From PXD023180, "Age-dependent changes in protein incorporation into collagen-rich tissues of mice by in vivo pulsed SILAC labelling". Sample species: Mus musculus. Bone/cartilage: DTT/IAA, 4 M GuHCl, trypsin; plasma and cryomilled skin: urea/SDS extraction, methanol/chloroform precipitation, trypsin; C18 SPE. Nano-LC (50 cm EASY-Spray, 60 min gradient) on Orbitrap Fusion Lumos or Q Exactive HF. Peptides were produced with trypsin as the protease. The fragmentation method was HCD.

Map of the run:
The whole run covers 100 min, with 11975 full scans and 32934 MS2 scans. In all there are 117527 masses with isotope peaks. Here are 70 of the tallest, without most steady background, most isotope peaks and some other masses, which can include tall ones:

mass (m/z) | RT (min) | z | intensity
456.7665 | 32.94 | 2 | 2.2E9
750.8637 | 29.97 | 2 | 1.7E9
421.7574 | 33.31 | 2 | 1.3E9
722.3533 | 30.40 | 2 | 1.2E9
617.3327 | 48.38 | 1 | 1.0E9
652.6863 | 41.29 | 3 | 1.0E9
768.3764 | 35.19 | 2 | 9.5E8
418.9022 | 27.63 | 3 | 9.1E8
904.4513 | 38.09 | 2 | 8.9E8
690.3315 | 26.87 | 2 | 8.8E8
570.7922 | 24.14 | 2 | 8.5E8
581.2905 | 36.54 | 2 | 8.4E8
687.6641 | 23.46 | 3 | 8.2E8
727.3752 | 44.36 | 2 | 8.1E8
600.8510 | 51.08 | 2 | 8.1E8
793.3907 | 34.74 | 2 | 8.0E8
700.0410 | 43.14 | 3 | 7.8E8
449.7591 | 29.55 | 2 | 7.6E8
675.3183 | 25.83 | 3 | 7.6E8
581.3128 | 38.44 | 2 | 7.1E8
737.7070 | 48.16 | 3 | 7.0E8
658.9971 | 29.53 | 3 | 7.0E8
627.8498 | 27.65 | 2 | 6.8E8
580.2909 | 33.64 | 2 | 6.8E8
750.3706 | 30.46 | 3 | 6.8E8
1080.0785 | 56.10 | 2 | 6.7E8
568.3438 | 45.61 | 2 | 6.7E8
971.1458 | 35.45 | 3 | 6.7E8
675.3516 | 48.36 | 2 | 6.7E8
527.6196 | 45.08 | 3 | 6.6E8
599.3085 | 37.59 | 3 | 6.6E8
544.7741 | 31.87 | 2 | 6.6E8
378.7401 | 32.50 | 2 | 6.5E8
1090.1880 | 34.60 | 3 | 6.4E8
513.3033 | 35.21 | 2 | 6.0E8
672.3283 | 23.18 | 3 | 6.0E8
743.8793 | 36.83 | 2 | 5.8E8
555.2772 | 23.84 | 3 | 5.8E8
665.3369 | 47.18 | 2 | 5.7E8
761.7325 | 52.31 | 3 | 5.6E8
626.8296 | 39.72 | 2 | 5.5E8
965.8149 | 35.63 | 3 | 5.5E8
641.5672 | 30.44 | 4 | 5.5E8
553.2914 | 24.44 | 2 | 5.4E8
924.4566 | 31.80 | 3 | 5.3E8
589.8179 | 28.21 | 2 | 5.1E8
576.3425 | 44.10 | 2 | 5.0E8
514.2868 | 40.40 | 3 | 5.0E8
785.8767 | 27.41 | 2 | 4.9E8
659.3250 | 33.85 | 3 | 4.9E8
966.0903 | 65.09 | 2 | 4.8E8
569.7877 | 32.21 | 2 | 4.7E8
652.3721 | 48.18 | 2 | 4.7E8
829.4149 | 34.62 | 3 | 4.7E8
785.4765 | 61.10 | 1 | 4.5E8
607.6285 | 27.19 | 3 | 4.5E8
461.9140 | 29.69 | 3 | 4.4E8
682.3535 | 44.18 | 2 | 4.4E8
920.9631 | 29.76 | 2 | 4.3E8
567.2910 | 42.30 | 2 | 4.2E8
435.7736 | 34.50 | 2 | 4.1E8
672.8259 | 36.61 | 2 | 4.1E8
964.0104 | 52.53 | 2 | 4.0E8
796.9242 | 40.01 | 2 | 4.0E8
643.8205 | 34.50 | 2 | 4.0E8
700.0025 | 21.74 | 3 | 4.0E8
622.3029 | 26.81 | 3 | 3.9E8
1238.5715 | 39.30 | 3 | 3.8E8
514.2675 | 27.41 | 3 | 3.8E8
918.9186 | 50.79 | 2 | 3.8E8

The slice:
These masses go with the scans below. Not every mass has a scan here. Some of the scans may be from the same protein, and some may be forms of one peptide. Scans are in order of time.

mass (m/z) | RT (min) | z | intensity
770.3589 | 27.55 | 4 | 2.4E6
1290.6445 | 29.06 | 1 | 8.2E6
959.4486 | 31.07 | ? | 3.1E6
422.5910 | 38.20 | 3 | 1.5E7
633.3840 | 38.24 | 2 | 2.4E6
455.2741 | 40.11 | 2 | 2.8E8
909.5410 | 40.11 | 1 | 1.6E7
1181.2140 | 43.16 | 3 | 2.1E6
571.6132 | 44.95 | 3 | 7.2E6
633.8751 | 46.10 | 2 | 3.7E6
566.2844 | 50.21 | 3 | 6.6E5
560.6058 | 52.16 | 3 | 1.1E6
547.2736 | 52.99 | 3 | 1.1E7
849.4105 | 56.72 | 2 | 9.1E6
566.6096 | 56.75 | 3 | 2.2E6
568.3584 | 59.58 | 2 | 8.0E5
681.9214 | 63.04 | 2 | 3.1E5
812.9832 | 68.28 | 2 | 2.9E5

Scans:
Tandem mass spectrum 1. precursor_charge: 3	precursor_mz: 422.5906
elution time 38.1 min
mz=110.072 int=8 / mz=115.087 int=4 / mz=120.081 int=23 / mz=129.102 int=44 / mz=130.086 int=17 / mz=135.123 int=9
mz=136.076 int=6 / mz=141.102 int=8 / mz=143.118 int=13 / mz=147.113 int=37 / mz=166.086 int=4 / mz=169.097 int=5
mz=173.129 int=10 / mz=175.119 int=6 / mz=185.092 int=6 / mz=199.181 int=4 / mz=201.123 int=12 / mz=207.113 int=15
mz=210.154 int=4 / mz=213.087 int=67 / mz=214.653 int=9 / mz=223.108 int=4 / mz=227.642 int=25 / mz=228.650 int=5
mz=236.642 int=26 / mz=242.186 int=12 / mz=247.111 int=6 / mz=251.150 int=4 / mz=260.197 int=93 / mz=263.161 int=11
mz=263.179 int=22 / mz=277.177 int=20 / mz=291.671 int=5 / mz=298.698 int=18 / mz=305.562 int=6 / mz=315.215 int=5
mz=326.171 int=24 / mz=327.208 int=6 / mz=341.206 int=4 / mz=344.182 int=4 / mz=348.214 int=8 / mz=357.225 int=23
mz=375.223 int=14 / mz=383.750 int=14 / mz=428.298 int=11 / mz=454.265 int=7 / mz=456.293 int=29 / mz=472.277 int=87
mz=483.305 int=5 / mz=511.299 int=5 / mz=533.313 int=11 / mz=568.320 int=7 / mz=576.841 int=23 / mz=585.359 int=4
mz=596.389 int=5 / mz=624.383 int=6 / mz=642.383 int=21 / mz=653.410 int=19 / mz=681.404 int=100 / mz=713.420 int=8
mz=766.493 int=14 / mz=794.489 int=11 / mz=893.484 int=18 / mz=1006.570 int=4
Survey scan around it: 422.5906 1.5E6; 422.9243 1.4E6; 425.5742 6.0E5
Candidates, best first:
1. LSRVPAGLPDLK (very strong)
Ions assigned: [(129.10, "y(1)-H2O"), (130.09, "y(1)-NH3"), (141.10, "internal-PA-CO"), (147.11, "y(1)"), (169.10, "internal-PA"), (173.13, "a(2)"), (185.09, "internal-PD-CO"), (201.12, "b(2)"), (213.09, "internal-PD"), (228.65, "b(4)^2"), (236.64, "y(4)^2"), (242.19, "y(2)-H2O"), (260.20, "y(2)"), (277.18, "b(5)^2"), (326.17, "internal-LPD"), (341.21, "b(7)^2"), (357.23, "b(3)"), (375.22, "y(3)"), (428.30, "a(4)"), (454.27, "y(4)-H2O"), (456.29, "b(4)"), (472.28, "y(4)"), (576.84, "y(11)^2"), (585.36, "y(5)"), (596.39, "a(6)"), (624.38, "b(6)"), (642.38, "y(6)"), (653.41, "a(7)"), (681.40, "b(7)"), (713.42, "y(7)"), (766.49, "a(8)"), (794.49, "b(8)"), (1006.57, "b(10)")]

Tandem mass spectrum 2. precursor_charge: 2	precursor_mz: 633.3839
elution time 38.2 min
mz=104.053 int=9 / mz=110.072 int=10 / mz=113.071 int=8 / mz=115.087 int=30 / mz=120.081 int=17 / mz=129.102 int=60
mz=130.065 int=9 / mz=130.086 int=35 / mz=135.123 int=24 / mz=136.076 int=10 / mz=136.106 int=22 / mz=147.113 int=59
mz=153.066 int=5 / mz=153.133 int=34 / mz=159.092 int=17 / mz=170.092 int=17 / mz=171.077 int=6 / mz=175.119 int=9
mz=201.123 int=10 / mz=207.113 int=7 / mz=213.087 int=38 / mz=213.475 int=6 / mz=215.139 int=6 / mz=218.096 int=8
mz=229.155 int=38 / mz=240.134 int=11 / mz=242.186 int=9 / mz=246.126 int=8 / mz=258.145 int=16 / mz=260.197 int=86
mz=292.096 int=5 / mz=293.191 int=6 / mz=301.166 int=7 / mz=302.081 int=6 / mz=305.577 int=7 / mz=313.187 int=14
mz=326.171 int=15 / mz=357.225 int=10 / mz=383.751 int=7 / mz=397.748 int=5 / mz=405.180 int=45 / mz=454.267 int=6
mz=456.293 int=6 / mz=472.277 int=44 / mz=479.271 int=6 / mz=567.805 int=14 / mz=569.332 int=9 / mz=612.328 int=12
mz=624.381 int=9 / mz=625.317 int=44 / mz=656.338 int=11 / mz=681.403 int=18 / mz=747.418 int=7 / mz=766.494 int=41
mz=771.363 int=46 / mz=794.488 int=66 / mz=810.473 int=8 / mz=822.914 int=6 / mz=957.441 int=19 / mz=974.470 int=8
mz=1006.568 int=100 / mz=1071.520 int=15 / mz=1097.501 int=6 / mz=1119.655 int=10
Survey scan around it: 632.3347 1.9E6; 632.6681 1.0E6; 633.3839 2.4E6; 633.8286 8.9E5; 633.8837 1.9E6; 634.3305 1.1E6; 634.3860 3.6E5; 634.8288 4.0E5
The same neutral mass as scan 1, at another charge and at about the same time. Shared peaks include that scan's b(4), b(6), b(7), b(8), b(10), y(1), y(2) and y(4).
Candidates, best first:
1. LSRVPAGLPDLK (very strong)
Ions assigned: [(129.10, "y(1)-H2O"), (130.09, "y(1)-NH3"), (147.11, "y(1)"), (201.12, "b(2)"), (242.19, "y(2)-H2O"), (260.20, "y(2)"), (326.17, "internal-LPD"), (357.23, "b(3)"), (397.75, "b(8)^2"), (454.27, "y(4)-H2O"), (456.29, "b(4)"), (472.28, "y(4)"), (624.38, "b(6)"), (681.40, "b(7)"), (766.49, "a(8)"), (794.49, "b(8)"), (810.47, "y(8)"), (1006.57, "b(10)"), (1119.66, "b(11)")]

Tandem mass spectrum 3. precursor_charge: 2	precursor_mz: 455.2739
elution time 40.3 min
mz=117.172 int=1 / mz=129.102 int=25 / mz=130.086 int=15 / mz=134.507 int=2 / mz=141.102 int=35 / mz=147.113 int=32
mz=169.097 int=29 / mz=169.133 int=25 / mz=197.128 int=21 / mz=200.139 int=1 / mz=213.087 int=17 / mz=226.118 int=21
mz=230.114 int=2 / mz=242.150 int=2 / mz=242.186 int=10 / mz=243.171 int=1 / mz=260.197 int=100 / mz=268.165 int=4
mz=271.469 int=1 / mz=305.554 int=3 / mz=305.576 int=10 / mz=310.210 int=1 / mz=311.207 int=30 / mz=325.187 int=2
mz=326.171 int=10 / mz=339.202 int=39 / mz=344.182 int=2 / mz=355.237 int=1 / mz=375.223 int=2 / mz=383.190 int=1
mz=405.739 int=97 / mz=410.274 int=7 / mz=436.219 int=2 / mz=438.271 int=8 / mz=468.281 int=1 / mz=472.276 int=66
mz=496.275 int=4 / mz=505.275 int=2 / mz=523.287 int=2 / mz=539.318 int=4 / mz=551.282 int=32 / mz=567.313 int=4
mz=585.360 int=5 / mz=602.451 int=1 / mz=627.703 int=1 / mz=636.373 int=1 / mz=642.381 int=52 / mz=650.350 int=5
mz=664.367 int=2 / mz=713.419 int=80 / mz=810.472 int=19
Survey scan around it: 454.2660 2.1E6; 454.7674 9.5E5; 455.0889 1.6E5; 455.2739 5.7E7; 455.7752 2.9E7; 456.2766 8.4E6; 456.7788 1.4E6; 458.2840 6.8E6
Compared with scan 1, this peptide measures about 356.22 Da lighter. Shared peaks include that scan's y(1), y(2), y(3), y(4), y(5), y(6) and y(7). Moved by the same mass: scan 1's b(6) to 268.17 (b(3) here), b(7) to 325.19 (b(4) here), b(8) to 438.27 (b(5) here), b(10) to 650.35 (b(7) here).
Candidates, best first:
1. VPAGLPDLK (very strong)
Ions assigned: [(129.10, "y(1)-H2O"), (130.09, "y(1)-NH3"), (141.10, "internal-PA-CO"), (147.11, "y(1)"), (169.10, "internal-PA"), (169.13, "a(2)"), (197.13, "b(2)"), (213.09, "internal-PD"), (226.12, "internal-PAG"), (242.15, "internal-AGL"), (242.19, "y(2)-H2O"), (243.17, "y(2)-NH3"), (260.20, "y(2)"), (268.17, "b(3)"), (325.19, "b(4)"), (326.17, "internal-LPD"), (339.20, "internal-PAGL"), (375.22, "y(3)"), (383.19, "internal-GLPD"), (405.74, "y(8)^2"), (410.27, "a(5)"), (438.27, "b(5)"), (472.28, "y(4)"), (551.28, "internal-PAGLPD"), (585.36, "y(5)"), (642.38, "y(6)"), (650.35, "b(7)"), (713.42, "y(7)"), (810.47, "y(8)")]

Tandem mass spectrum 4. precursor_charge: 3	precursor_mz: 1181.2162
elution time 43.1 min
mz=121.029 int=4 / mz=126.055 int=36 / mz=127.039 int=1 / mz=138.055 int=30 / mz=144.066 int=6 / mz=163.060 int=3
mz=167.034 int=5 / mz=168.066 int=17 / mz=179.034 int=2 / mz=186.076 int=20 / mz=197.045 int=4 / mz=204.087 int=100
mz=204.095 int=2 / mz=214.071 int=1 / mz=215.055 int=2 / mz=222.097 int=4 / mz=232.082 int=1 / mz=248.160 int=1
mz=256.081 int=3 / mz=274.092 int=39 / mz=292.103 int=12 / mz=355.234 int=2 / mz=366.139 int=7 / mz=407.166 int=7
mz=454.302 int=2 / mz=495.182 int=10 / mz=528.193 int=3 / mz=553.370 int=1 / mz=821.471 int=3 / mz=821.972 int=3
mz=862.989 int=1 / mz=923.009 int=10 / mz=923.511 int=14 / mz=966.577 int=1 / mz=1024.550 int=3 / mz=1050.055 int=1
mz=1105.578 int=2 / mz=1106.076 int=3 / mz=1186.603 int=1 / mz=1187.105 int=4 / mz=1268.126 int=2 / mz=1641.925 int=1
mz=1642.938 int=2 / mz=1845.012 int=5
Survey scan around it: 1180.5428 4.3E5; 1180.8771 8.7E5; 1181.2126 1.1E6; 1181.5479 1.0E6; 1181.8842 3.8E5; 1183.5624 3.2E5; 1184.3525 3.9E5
Candidates, best first:
1. LLQVVYLHSNNITK, glycosylated (about 1899 Da of glycan, composition uncertain), taking the precursor as the M+1 isotope peak (strong)
Ions assigned: [(138.06, "HexNAc fragment oxonium"), (144.07, "HexNAc fragment oxonium"), (168.07, "HexNAc-2H2O oxonium"), (186.08, "HexNAc-H2O oxonium"), (204.09, "HexNAc oxonium"), (248.16, "y(2)"), (355.23, "b(3)"), (366.14, "HexHexNAc oxonium"), (454.30, "b(4)"), (528.19, "Hex2HexNAc oxonium"), (553.37, "b(5)"), (821.47, "Y0^2"), (821.97, "Y0^2+i"), (923.01, "Y1^2"), (923.51, "Y1^2+i"), (966.58, "b(8)"), (1024.55, "Y2^2"), (1105.58, "Y3^2"), (1106.08, "Y3^2+i"), (1186.60, "Y4^2"), (1187.11, "Y4^2+i"), (1641.93, "Y0"), (1642.94, "Y0+i"), (1845.01, "Y1")]

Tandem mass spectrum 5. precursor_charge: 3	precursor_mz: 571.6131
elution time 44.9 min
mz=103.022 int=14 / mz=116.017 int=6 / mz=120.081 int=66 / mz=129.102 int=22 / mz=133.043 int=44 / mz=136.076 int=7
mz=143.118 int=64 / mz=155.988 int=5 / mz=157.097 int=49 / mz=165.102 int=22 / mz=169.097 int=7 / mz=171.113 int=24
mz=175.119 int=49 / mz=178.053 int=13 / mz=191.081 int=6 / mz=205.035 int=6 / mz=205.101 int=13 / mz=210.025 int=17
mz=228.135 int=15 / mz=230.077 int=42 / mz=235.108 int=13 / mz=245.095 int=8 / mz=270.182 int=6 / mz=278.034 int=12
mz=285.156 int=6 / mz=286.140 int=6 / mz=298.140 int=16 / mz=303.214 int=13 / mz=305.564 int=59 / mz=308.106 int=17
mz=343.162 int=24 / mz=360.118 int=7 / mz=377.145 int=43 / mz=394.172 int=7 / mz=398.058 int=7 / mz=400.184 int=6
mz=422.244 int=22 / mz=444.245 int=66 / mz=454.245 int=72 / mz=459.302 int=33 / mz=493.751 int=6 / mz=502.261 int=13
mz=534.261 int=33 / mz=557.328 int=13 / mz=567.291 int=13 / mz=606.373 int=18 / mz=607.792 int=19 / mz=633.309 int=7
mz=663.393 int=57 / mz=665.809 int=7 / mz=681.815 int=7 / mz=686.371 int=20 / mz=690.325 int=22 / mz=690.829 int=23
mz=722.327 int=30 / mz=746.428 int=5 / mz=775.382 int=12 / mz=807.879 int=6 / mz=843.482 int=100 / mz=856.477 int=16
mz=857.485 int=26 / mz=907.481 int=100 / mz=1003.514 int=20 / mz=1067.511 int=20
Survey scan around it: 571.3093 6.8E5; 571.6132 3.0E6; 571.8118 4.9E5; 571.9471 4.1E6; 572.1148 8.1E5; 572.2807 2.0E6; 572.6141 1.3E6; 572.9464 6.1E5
Candidates, best first:
1. VGINDFC(+57.02)PM(+15.99)GFGVKR (very strong)
Ions assigned: [(120.08, "imm F"), (129.10, "a(2)"), (133.04, "imm C(cam)"), (157.10, "b(2)"), (175.12, "y(1)"), (270.18, "b(3)"), (285.16, "internal-GIN"), (303.21, "y(2)"), (343.16, "internal-IND"), (377.15, "internal-NDF"), (400.18, "internal-GIND"), (422.24, "y(8)-CH4SO^2"), (454.25, "y(8)^2"), (459.30, "y(4)"), (502.26, "y(9)-CH4SO^2"), (534.26, "y(9)^2"), (606.37, "y(5)"), (607.79, "y(10)^2"), (663.39, "y(6)"), (690.33, "y(12)-CH4SO^2"), (690.83, "y(12)-CH4SO^2+i"), (722.33, "y(12)^2"), (746.43, "y(7)-CH4SO"), (843.48, "y(8)-CH4SO"), (907.48, "y(8)"), (1003.51, "y(9)-CH4SO"), (1067.51, "y(9)")]

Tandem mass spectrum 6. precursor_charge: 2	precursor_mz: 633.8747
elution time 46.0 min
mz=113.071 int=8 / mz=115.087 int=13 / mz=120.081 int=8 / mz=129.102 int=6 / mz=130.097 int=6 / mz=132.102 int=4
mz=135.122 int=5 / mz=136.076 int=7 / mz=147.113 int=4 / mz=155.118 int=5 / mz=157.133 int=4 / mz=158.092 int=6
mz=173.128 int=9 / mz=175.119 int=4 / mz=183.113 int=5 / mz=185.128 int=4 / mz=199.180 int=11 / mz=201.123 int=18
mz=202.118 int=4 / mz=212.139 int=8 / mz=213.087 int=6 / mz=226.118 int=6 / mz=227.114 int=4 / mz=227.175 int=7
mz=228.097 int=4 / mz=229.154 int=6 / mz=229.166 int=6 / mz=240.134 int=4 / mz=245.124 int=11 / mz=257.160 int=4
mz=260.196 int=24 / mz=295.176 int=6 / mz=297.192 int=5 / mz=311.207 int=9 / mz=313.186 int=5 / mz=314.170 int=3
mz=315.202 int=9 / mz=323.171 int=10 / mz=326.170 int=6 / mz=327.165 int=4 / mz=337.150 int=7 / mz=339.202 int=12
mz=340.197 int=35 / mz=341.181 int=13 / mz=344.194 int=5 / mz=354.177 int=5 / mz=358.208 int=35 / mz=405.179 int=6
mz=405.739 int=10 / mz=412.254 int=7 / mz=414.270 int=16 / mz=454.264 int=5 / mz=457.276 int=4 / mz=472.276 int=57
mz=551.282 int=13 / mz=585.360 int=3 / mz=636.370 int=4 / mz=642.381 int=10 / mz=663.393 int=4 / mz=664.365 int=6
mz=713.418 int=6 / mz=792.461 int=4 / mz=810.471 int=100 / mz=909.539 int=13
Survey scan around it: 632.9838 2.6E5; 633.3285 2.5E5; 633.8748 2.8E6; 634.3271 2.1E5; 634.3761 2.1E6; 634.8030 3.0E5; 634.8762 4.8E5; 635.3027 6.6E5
Against scan 2, this peptide measures about 0.98 Da heavier. Recurring here: scan 2's b(2), y(1), y(2), y(4) and y(8). Shifted by that mass: that scan's b(3) to 358.21, b(4) to 457.28.
Candidates, best first:
1. LSR(+0.98)VPAGLPDLK (strong)
Ions assigned: [(129.10, "y(1)-H2O"), (147.11, "y(1)"), (173.13, "a(2)"), (183.11, "b(2)-H2O"), (201.12, "b(2)"), (213.09, "internal-PD"), (226.12, "internal-PAG"), (227.11, "internal-SR(+0.98)-H2O"), (229.17, "internal-R(+0.98)V-CO"), (245.12, "internal-SR(+0.98)"), (257.16, "internal-R(+0.98)V"), (260.20, "y(2)"), (313.19, "b(6)^2"), (326.17, "internal-LPD"), (339.20, "internal-PAGL"), (340.20, "b(3)-H2O"), (341.18, "b(3)-NH3"), (344.19, "internal-SR(+0.98)V"), (358.21, "b(3)"), (405.74, "y(8)^2"), (454.26, "y(4)-H2O"), (457.28, "b(4)"), (472.28, "y(4)"), (551.28, "internal-PAGLPD"), (585.36, "y(5)"), (642.38, "y(6)"), (713.42, "y(7)"), (792.46, "y(8)-H2O"), (810.47, "y(8)"), (909.54, "y(9)")]

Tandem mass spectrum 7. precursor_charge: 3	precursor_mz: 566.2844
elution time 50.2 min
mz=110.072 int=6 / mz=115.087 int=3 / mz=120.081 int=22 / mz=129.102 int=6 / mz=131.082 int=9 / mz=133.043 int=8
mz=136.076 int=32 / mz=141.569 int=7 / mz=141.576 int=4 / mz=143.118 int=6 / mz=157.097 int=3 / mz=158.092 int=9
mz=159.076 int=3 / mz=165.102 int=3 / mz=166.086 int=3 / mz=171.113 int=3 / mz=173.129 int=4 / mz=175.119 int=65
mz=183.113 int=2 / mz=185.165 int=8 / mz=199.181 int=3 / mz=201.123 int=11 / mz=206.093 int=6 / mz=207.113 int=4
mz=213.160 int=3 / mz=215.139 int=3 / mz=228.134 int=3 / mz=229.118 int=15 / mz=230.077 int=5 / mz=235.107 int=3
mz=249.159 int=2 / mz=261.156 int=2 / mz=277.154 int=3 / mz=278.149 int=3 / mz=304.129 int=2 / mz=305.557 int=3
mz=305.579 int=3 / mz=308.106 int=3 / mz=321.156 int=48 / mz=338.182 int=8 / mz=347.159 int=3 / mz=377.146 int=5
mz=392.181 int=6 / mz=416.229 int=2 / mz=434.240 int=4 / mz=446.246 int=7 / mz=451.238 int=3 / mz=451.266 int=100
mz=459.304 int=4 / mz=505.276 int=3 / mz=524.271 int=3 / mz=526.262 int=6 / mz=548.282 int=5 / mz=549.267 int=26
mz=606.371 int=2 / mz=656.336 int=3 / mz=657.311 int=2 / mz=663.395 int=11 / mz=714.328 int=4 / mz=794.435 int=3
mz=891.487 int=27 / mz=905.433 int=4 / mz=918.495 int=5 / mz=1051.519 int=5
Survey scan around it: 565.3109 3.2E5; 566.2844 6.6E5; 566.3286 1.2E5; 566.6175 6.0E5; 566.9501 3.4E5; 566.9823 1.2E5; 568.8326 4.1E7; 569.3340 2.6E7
Compared with scan 5, this peptide measures about 15.99 Da lighter. Shared peaks include that scan's b(2), y(1), y(4), y(5) and y(6). Shifted by that mass, divided by the ion's charge: that scan's y(8) to 891.49, y(8)^2 to 446.25, y(9) to 1051.52, y(9)^2 to 526.26, y(12)^2 to 714.33.
Candidates, best first:
1. VGINDFC(+57.02)PMGFGVKR (very strong)
Ions assigned: [(120.08, "imm F"), (129.10, "a(2)"), (133.04, "imm C(cam)"), (157.10, "b(2)"), (158.09, "y(1)-NH3"), (175.12, "y(1)"), (377.15, "internal-NDF"), (446.25, "y(8)^2"), (459.30, "y(4)"), (526.26, "y(9)^2"), (606.37, "y(5)"), (657.31, "y(11)^2"), (663.40, "y(6)"), (714.33, "y(12)^2"), (794.44, "y(7)"), (891.49, "y(8)"), (1051.52, "y(9)")]

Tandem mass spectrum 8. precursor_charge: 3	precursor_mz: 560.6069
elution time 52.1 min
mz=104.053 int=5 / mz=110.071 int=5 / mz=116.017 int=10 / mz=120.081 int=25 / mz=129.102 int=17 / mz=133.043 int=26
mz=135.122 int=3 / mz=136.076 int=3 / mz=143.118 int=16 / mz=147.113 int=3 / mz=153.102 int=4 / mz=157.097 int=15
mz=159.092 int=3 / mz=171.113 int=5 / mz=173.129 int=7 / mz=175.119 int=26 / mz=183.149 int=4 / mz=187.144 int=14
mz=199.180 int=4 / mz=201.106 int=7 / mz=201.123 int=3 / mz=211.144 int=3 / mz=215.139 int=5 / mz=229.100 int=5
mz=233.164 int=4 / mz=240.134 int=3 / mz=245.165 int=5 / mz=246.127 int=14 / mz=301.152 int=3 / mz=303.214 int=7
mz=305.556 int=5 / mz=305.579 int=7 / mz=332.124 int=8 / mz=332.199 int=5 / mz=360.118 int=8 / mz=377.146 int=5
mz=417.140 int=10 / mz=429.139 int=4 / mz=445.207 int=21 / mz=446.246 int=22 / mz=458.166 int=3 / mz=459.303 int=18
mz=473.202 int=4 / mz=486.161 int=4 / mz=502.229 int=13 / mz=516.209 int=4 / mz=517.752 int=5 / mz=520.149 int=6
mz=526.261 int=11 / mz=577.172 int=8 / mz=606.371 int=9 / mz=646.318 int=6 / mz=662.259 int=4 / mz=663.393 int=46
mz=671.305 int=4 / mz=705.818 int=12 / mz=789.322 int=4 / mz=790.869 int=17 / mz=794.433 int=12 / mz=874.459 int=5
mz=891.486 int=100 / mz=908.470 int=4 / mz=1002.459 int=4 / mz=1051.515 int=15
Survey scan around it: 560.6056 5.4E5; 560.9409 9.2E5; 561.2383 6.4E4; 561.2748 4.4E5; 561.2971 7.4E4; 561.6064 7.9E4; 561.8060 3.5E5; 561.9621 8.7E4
Relative to scan 7, the neutral mass is about 17.03 Da lighter. The peaks in common include that scan's y(4), y(5), y(6), y(7), y(8), y(8)^2, y(9) and y(9)^2. Shifted by that mass, divided by the ion's charge: that scan's y(12)^2 to 705.82.
Candidates, best first:
1. VGIN(-17.03)DFC(+57.02)PMGFGVKR (moderate)
Ions assigned: [(104.05, "imm M"), (120.08, "imm F"), (129.10, "a(2)"), (133.04, "imm C(cam)"), (143.12, "internal-GI-CO"), (157.10, "b(2)"), (171.11, "internal-GI"), (175.12, "y(1)"), (201.11, "internal-PM-CO"), (229.10, "internal-PM"), (303.21, "y(2)"), (332.20, "y(6)^2"), (360.12, "internal-N(-17.03)DF"), (446.25, "y(8)^2"), (459.30, "y(4)"), (473.20, "internal-IN(-17.03)DF"), (517.75, "y(9)-NH3^2"), (520.15, "internal-N(-17.03)DFC(+57.02)"), (526.26, "y(9)^2"), (606.37, "y(5)"), (663.39, "y(6)"), (705.82, "y(12)^2"), (789.32, "b(7)"), (790.87, "y(14)^2"), (794.43, "y(7)"), (874.46, "y(8)-NH3"), (891.49, "y(8)"), (1051.52, "y(9)")]

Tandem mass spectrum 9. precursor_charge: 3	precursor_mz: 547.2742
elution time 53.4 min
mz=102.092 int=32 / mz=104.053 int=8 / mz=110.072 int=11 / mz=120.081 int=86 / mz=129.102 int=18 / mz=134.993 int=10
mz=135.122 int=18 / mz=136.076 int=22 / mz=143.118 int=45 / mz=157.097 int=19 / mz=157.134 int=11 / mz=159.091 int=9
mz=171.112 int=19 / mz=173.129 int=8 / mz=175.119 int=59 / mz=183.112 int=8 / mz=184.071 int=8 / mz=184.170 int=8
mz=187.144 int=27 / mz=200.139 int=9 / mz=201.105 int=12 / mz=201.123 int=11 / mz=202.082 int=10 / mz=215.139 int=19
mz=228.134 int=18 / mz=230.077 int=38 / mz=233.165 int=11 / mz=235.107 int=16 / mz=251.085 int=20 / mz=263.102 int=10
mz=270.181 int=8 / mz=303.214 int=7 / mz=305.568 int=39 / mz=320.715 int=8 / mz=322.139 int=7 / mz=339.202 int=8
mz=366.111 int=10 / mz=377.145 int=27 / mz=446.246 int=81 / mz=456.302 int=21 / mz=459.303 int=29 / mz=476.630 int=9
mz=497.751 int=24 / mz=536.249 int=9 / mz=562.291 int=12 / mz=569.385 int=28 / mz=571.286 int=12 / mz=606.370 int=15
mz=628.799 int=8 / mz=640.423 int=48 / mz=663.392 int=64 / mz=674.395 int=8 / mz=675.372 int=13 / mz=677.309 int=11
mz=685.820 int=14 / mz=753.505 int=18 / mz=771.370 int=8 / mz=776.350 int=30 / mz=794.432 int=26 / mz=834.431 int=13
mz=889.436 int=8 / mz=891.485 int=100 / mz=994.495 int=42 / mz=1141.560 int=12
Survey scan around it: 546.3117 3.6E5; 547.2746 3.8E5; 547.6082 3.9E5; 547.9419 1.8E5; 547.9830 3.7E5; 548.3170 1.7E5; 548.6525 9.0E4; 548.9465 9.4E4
Compared with scan 7, this peptide measures about 57.03 Da lighter. The peaks in common include scan 7's b(2), y(1), y(4), y(5), y(6), y(7), y(8) and y(8)^2. Shifted by that mass, divided by the ion's charge: that scan's y(9) to 994.50, y(9)^2 to 497.75, y(11)^2 to 628.80, y(12)^2 to 685.82.
Candidates, best first:
1. VGINDFCPMGFGVKR (very strong)
Ions assigned: [(104.05, "imm M"), (120.08, "imm F"), (129.10, "a(2)"), (143.12, "internal-GI-CO"), (157.10, "b(2)"), (171.11, "internal-GI"), (175.12, "y(1)"), (200.14, "internal-IN-CO"), (202.08, "internal-ND-CO"), (228.13, "internal-IN"), (230.08, "internal-ND"), (235.11, "internal-DF-CO"), (251.09, "internal-FC"), (263.10, "internal-DF"), (270.18, "b(3)"), (303.21, "y(2)"), (366.11, "internal-DFC"), (377.15, "internal-NDF"), (446.25, "y(8)^2"), (459.30, "y(4)"), (497.75, "y(9)^2"), (571.29, "y(10)^2"), (606.37, "y(5)"), (628.80, "y(11)^2"), (663.39, "y(6)"), (677.31, "y(12)-NH3^2"), (685.82, "y(12)^2"), (794.43, "y(7)"), (891.49, "y(8)"), (994.50, "y(9)"), (1141.56, "y(10)")]

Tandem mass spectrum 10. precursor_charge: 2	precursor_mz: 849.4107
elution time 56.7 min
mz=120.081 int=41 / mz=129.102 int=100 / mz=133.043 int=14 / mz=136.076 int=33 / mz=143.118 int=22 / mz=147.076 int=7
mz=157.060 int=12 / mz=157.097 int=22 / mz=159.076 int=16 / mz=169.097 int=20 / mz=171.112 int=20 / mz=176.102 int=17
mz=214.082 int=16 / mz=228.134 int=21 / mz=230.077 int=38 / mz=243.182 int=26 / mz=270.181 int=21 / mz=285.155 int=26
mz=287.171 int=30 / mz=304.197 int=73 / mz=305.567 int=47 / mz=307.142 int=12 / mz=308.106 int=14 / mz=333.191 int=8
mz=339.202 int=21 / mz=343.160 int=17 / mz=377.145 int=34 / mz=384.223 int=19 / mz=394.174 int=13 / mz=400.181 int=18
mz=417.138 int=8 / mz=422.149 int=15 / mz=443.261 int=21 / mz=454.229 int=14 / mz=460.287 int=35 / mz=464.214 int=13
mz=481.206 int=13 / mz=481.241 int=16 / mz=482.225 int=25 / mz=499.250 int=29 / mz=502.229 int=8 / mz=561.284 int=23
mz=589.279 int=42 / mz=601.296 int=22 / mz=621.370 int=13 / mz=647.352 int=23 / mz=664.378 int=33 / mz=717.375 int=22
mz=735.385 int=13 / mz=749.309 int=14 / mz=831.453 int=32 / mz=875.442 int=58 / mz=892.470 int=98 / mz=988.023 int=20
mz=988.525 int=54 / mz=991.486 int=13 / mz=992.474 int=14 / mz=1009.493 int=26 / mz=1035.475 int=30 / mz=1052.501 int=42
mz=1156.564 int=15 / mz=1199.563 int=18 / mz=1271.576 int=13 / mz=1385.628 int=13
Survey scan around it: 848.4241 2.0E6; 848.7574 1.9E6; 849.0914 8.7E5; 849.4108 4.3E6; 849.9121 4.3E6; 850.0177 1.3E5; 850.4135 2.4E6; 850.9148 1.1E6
Against scan 7, this peptide measures about 0.98 Da heavier. Recurring here: scan 7's b(2). Shifted by that mass: that scan's y(4) to 460.29, y(6) to 664.38, y(8) to 892.47, y(9) to 1052.50.
Candidates, best first:
1. VGINDFC(+57.02)PMGFGVKR(+0.98) (strong)
Ions assigned: [(120.08, "imm F"), (129.10, "a(2)"), (133.04, "imm C(cam)"), (143.12, "internal-GI-CO"), (157.10, "b(2)"), (159.08, "y(1)-NH3"), (171.11, "internal-GI"), (176.10, "y(1)"), (228.13, "internal-IN"), (230.08, "internal-ND"), (270.18, "b(3)"), (285.16, "internal-GIN"), (287.17, "y(2)-NH3"), (304.20, "y(2)"), (308.11, "internal-FC(+57.02)"), (343.16, "internal-IND"), (377.15, "internal-NDF"), (384.22, "b(4)"), (400.18, "internal-GIND"), (443.26, "y(4)-NH3"), (460.29, "y(4)"), (481.24, "b(5)-H2O"), (482.23, "b(5)-NH3"), (499.25, "b(5)"), (589.28, "internal-PMGFGV"), (647.35, "y(6)-NH3"), (664.38, "y(6)"), (875.44, "y(8)-NH3"), (892.47, "y(8)"), (1035.48, "y(9)-NH3"), (1052.50, "y(9)"), (1199.56, "y(10)")]

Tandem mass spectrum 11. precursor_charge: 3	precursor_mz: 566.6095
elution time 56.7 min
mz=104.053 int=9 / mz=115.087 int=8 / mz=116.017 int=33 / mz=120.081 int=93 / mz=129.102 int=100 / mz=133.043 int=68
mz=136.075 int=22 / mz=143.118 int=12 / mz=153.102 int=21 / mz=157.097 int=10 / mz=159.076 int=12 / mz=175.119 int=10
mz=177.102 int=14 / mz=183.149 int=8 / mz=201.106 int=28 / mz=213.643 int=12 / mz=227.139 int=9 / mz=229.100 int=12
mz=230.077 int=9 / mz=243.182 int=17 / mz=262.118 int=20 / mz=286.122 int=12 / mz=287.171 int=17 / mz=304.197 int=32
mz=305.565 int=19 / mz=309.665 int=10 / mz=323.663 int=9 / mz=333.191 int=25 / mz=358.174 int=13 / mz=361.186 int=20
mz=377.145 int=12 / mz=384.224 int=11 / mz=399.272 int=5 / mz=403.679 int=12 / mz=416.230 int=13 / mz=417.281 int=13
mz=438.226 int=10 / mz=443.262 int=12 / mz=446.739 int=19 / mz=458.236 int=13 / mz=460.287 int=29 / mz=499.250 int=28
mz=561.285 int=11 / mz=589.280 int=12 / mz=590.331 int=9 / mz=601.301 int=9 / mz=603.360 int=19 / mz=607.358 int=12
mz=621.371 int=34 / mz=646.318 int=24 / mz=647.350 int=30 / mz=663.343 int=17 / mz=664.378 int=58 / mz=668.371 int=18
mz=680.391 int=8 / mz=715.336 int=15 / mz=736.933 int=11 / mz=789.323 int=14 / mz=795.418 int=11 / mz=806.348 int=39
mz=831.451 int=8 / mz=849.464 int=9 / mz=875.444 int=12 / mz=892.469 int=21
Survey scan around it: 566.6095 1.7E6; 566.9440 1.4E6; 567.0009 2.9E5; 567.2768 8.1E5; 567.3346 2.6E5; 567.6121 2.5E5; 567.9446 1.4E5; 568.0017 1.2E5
The same neutral mass as scan 10, in a different charge state and at about the same time. The peaks in common include that scan's b(2), b(4), b(5), y(2), y(4), y(6) and y(8).
Candidates, best first:
1. VGINDFC(+57.02)PMGFGVKR(+0.98) (strong)
Ions assigned: [(104.05, "imm M"), (120.08, "imm F"), (129.10, "a(2)"), (133.04, "imm C(cam)"), (157.10, "b(2)"), (159.08, "y(1)-NH3"), (201.11, "internal-PM-CO"), (229.10, "internal-PM"), (230.08, "internal-ND"), (262.12, "internal-GFG"), (286.12, "internal-PMG"), (287.17, "y(2)-NH3"), (304.20, "y(2)"), (361.19, "internal-GFGV"), (377.15, "internal-NDF"), (384.22, "b(4)"), (438.23, "y(8)-NH3^2"), (443.26, "y(4)-NH3"), (446.74, "y(8)^2"), (460.29, "y(4)"), (499.25, "b(5)"), (589.28, "internal-PMGFGV"), (590.33, "y(5)-NH3"), (607.36, "y(5)"), (646.32, "b(6)"), (647.35, "y(6)-NH3"), (664.38, "y(6)"), (789.32, "b(7)-NH3"), (795.42, "y(7)"), (806.35, "b(7)"), (875.44, "y(8)-NH3"), (892.47, "y(8)")]

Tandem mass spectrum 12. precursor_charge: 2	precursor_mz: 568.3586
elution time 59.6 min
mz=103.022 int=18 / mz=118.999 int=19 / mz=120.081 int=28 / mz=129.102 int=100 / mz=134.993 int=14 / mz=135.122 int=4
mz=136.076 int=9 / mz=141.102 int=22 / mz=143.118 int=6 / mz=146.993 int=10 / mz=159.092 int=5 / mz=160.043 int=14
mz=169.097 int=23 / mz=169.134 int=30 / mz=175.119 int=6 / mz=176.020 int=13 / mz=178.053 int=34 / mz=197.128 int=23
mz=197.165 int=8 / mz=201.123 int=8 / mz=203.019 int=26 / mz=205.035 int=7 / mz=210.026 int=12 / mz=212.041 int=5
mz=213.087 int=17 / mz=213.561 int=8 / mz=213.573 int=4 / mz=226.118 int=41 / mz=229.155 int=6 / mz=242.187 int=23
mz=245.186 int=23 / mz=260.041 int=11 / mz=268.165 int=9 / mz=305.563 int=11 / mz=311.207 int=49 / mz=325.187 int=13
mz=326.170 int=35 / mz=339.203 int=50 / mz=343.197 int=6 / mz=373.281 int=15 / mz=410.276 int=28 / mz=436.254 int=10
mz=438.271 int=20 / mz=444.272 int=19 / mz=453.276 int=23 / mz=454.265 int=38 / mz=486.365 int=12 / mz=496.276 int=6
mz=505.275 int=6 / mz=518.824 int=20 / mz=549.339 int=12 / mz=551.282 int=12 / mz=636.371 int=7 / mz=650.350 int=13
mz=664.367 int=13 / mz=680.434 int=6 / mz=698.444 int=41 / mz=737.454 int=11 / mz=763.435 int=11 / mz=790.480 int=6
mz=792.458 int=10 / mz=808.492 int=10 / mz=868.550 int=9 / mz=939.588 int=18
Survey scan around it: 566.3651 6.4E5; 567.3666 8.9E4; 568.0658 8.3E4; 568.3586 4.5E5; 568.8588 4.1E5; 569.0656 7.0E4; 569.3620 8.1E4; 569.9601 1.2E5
Relative to scan 3, this peptide measures about 226.17 Da heavier. Shared peaks include scan 3's b(2), b(3), b(4), b(5) and b(7). Shifted by that mass: scan 3's y(1) to 373.28 (y(3) here), y(2) to 486.37 (y(4) here), y(4) to 698.44 (y(6) here), y(6) to 868.55 (y(8) here), y(7) to 939.59 (y(9) here).
Candidates, best first:
1. VPAGLPDLKLL (very strong)
Ions assigned: [(169.13, "a(2)"), (197.13, "b(2)"), (226.12, "internal-PAG"), (245.19, "y(2)"), (268.17, "b(3)"), (325.19, "b(4)"), (326.17, "internal-LPD"), (339.20, "internal-PAGL"), (373.28, "y(3)"), (410.28, "a(5)"), (436.25, "internal-PAGLP"), (438.27, "b(5)"), (454.27, "internal-PDLK"), (486.37, "y(4)"), (518.82, "y(10)^2"), (551.28, "internal-PAGLPD"), (650.35, "b(7)"), (680.43, "y(6)-H2O"), (698.44, "y(6)"), (763.44, "b(8)"), (868.55, "y(8)"), (939.59, "y(9)")]

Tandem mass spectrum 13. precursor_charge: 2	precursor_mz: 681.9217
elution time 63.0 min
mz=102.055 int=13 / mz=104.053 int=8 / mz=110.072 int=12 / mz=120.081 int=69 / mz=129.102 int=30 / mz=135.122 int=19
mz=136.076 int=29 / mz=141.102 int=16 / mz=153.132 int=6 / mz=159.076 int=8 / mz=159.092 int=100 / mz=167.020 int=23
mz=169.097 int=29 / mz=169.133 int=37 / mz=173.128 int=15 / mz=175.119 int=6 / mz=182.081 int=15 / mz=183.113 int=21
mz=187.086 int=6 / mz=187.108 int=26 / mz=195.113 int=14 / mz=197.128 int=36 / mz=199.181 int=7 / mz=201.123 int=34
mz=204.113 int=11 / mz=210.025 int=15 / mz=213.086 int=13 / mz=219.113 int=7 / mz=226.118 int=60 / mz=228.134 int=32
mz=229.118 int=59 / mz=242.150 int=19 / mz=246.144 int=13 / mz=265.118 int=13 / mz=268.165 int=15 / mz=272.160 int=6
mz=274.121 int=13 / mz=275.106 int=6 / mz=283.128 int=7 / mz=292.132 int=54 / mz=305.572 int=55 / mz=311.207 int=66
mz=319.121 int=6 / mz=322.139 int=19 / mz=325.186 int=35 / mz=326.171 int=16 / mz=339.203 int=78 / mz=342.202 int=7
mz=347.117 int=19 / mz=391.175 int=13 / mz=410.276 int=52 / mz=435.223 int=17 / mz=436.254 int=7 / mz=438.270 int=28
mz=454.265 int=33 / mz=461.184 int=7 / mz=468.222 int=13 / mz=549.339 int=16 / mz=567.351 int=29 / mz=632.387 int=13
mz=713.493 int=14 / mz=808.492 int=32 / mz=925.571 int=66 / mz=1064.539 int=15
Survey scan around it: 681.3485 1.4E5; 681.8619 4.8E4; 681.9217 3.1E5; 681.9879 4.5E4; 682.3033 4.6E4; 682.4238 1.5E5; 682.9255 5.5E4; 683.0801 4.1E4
Against scan 12, this peptide measures about 227.13 Da heavier. The peaks in common include that scan's b(2), b(3), b(4) and b(5). Moved by the same mass, divided by the ion's charge: that scan's y(4) to 713.49 (y(6) here), y(6) to 925.57 (y(8) here), y(10)^2 to 632.39 (y(12)^2 here).
Candidates, best first:
1. VPAGLPDLKLLQV (very strong)
Ions assigned: [(169.13, "a(2)"), (197.13, "b(2)"), (226.12, "internal-PAG"), (228.13, "y(2)-H2O"), (229.12, "y(2)-NH3"), (242.15, "internal-AGL"), (246.14, "y(2)"), (268.17, "b(3)"), (325.19, "b(4)"), (326.17, "internal-LPD"), (339.20, "internal-PAGL"), (342.20, "y(3)-NH3"), (410.28, "a(5)"), (436.25, "internal-PAGLP"), (438.27, "b(5)"), (454.27, "internal-PDLK"), (567.35, "internal-PDLKL"), (632.39, "y(12)^2"), (713.49, "y(6)"), (925.57, "y(8)")]

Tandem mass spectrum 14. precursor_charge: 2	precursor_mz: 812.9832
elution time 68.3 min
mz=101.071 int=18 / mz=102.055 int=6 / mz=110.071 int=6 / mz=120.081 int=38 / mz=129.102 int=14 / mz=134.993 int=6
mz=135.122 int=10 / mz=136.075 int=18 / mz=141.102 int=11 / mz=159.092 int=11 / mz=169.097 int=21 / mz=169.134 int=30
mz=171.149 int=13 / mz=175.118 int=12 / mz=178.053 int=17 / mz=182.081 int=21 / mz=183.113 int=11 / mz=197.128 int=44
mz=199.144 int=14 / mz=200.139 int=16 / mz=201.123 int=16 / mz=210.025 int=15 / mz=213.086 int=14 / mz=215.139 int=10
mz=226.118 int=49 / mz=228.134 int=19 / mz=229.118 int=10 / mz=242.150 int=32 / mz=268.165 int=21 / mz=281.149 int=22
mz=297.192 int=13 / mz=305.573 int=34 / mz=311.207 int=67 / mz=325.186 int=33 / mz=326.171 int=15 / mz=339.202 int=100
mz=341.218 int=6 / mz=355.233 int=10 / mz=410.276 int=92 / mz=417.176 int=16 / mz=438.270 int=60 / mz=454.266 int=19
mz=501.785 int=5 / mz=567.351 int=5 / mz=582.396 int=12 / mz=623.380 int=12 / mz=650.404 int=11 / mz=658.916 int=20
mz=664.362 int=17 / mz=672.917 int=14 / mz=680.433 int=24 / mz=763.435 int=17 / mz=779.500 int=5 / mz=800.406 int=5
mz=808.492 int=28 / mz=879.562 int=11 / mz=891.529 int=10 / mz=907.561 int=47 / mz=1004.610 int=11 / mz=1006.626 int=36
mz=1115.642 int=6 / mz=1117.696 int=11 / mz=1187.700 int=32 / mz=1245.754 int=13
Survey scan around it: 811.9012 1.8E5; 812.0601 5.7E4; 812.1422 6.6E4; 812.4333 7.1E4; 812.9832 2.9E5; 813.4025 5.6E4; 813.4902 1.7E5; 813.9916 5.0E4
Relative to scan 13, the neutral mass is about 262.12 Da heavier. Shared peaks include scan 13's b(2), b(3), b(4) and b(5). Moved by the same mass: that scan's y(8) to 1187.70 (y(10) here).
Candidates, best first:
1. VPAGLPDLKLLQVVY (strong)
Ions assigned: [(101.07, "imm Q"), (136.08, "imm Y"), (169.13, "a(2)"), (182.08, "y(1)"), (197.13, "b(2)"), (226.12, "internal-PAG"), (242.15, "internal-AGL"), (268.17, "b(3)"), (281.15, "y(2)"), (297.19, "a(4)"), (325.19, "b(4)"), (326.17, "internal-LPD"), (339.20, "internal-PAGL"), (341.22, "internal-LQV"), (355.23, "internal-LLQ"), (410.28, "a(5)"), (438.27, "b(5)"), (454.27, "internal-PDLK"), (567.35, "internal-PDLKL"), (623.38, "b(12)^2"), (672.92, "b(13)^2"), (680.43, "internal-PDLKLL"), (763.44, "b(8)"), (891.53, "b(9)"), (1004.61, "b(10)"), (1117.70, "b(11)"), (1187.70, "y(10)"), (1245.75, "b(12)")]

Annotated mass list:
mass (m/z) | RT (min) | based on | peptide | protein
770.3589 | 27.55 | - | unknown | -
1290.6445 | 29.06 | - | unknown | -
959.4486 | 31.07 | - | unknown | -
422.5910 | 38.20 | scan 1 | LSRVPAGLPDLK | Bgn
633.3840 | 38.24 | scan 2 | LSRVPAGLPDLK | Bgn
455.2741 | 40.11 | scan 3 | VPAGLPDLK | Bgn
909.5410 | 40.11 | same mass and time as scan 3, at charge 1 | VPAGLPDLK | Bgn
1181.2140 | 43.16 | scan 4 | LLQVVYLHSNNITK carrying about 1899 Da of N-glycan of unsettled composition, taking the precursor as the M+1 isotope peak | Bgn
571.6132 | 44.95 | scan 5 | VGINDFC(+57.02)PM(+15.99)GFGVKR | Bgn
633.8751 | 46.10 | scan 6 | LSR(+0.98)VPAGLPDLK | Bgn
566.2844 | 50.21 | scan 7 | VGINDFC(+57.02)PMGFGVKR | Bgn
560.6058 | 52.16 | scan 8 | VGIN(-17.03)DFC(+57.02)PMGFGVKR (uncertain) | Bgn, if the peptide is right
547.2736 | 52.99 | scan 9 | VGINDFCPMGFGVKR | Bgn
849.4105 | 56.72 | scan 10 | VGINDFC(+57.02)PMGFGVKR(+0.98) | Bgn
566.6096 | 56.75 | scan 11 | VGINDFC(+57.02)PMGFGVKR(+0.98) | Bgn
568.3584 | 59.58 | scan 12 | VPAGLPDLKLL | Bgn
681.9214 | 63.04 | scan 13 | VPAGLPDLKLLQV | Bgn
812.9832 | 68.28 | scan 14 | VPAGLPDLKLLQVVY | Bgn

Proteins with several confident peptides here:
- Scans 1, 2, 3, 4, 5, 6, 7, 9, 10, 11, 12, 13 and 14: 7 peptides of Biglycan (Bgn, P28653). These scans cover residues 290-330 of its 369 residues. Scan 8 may belong here too.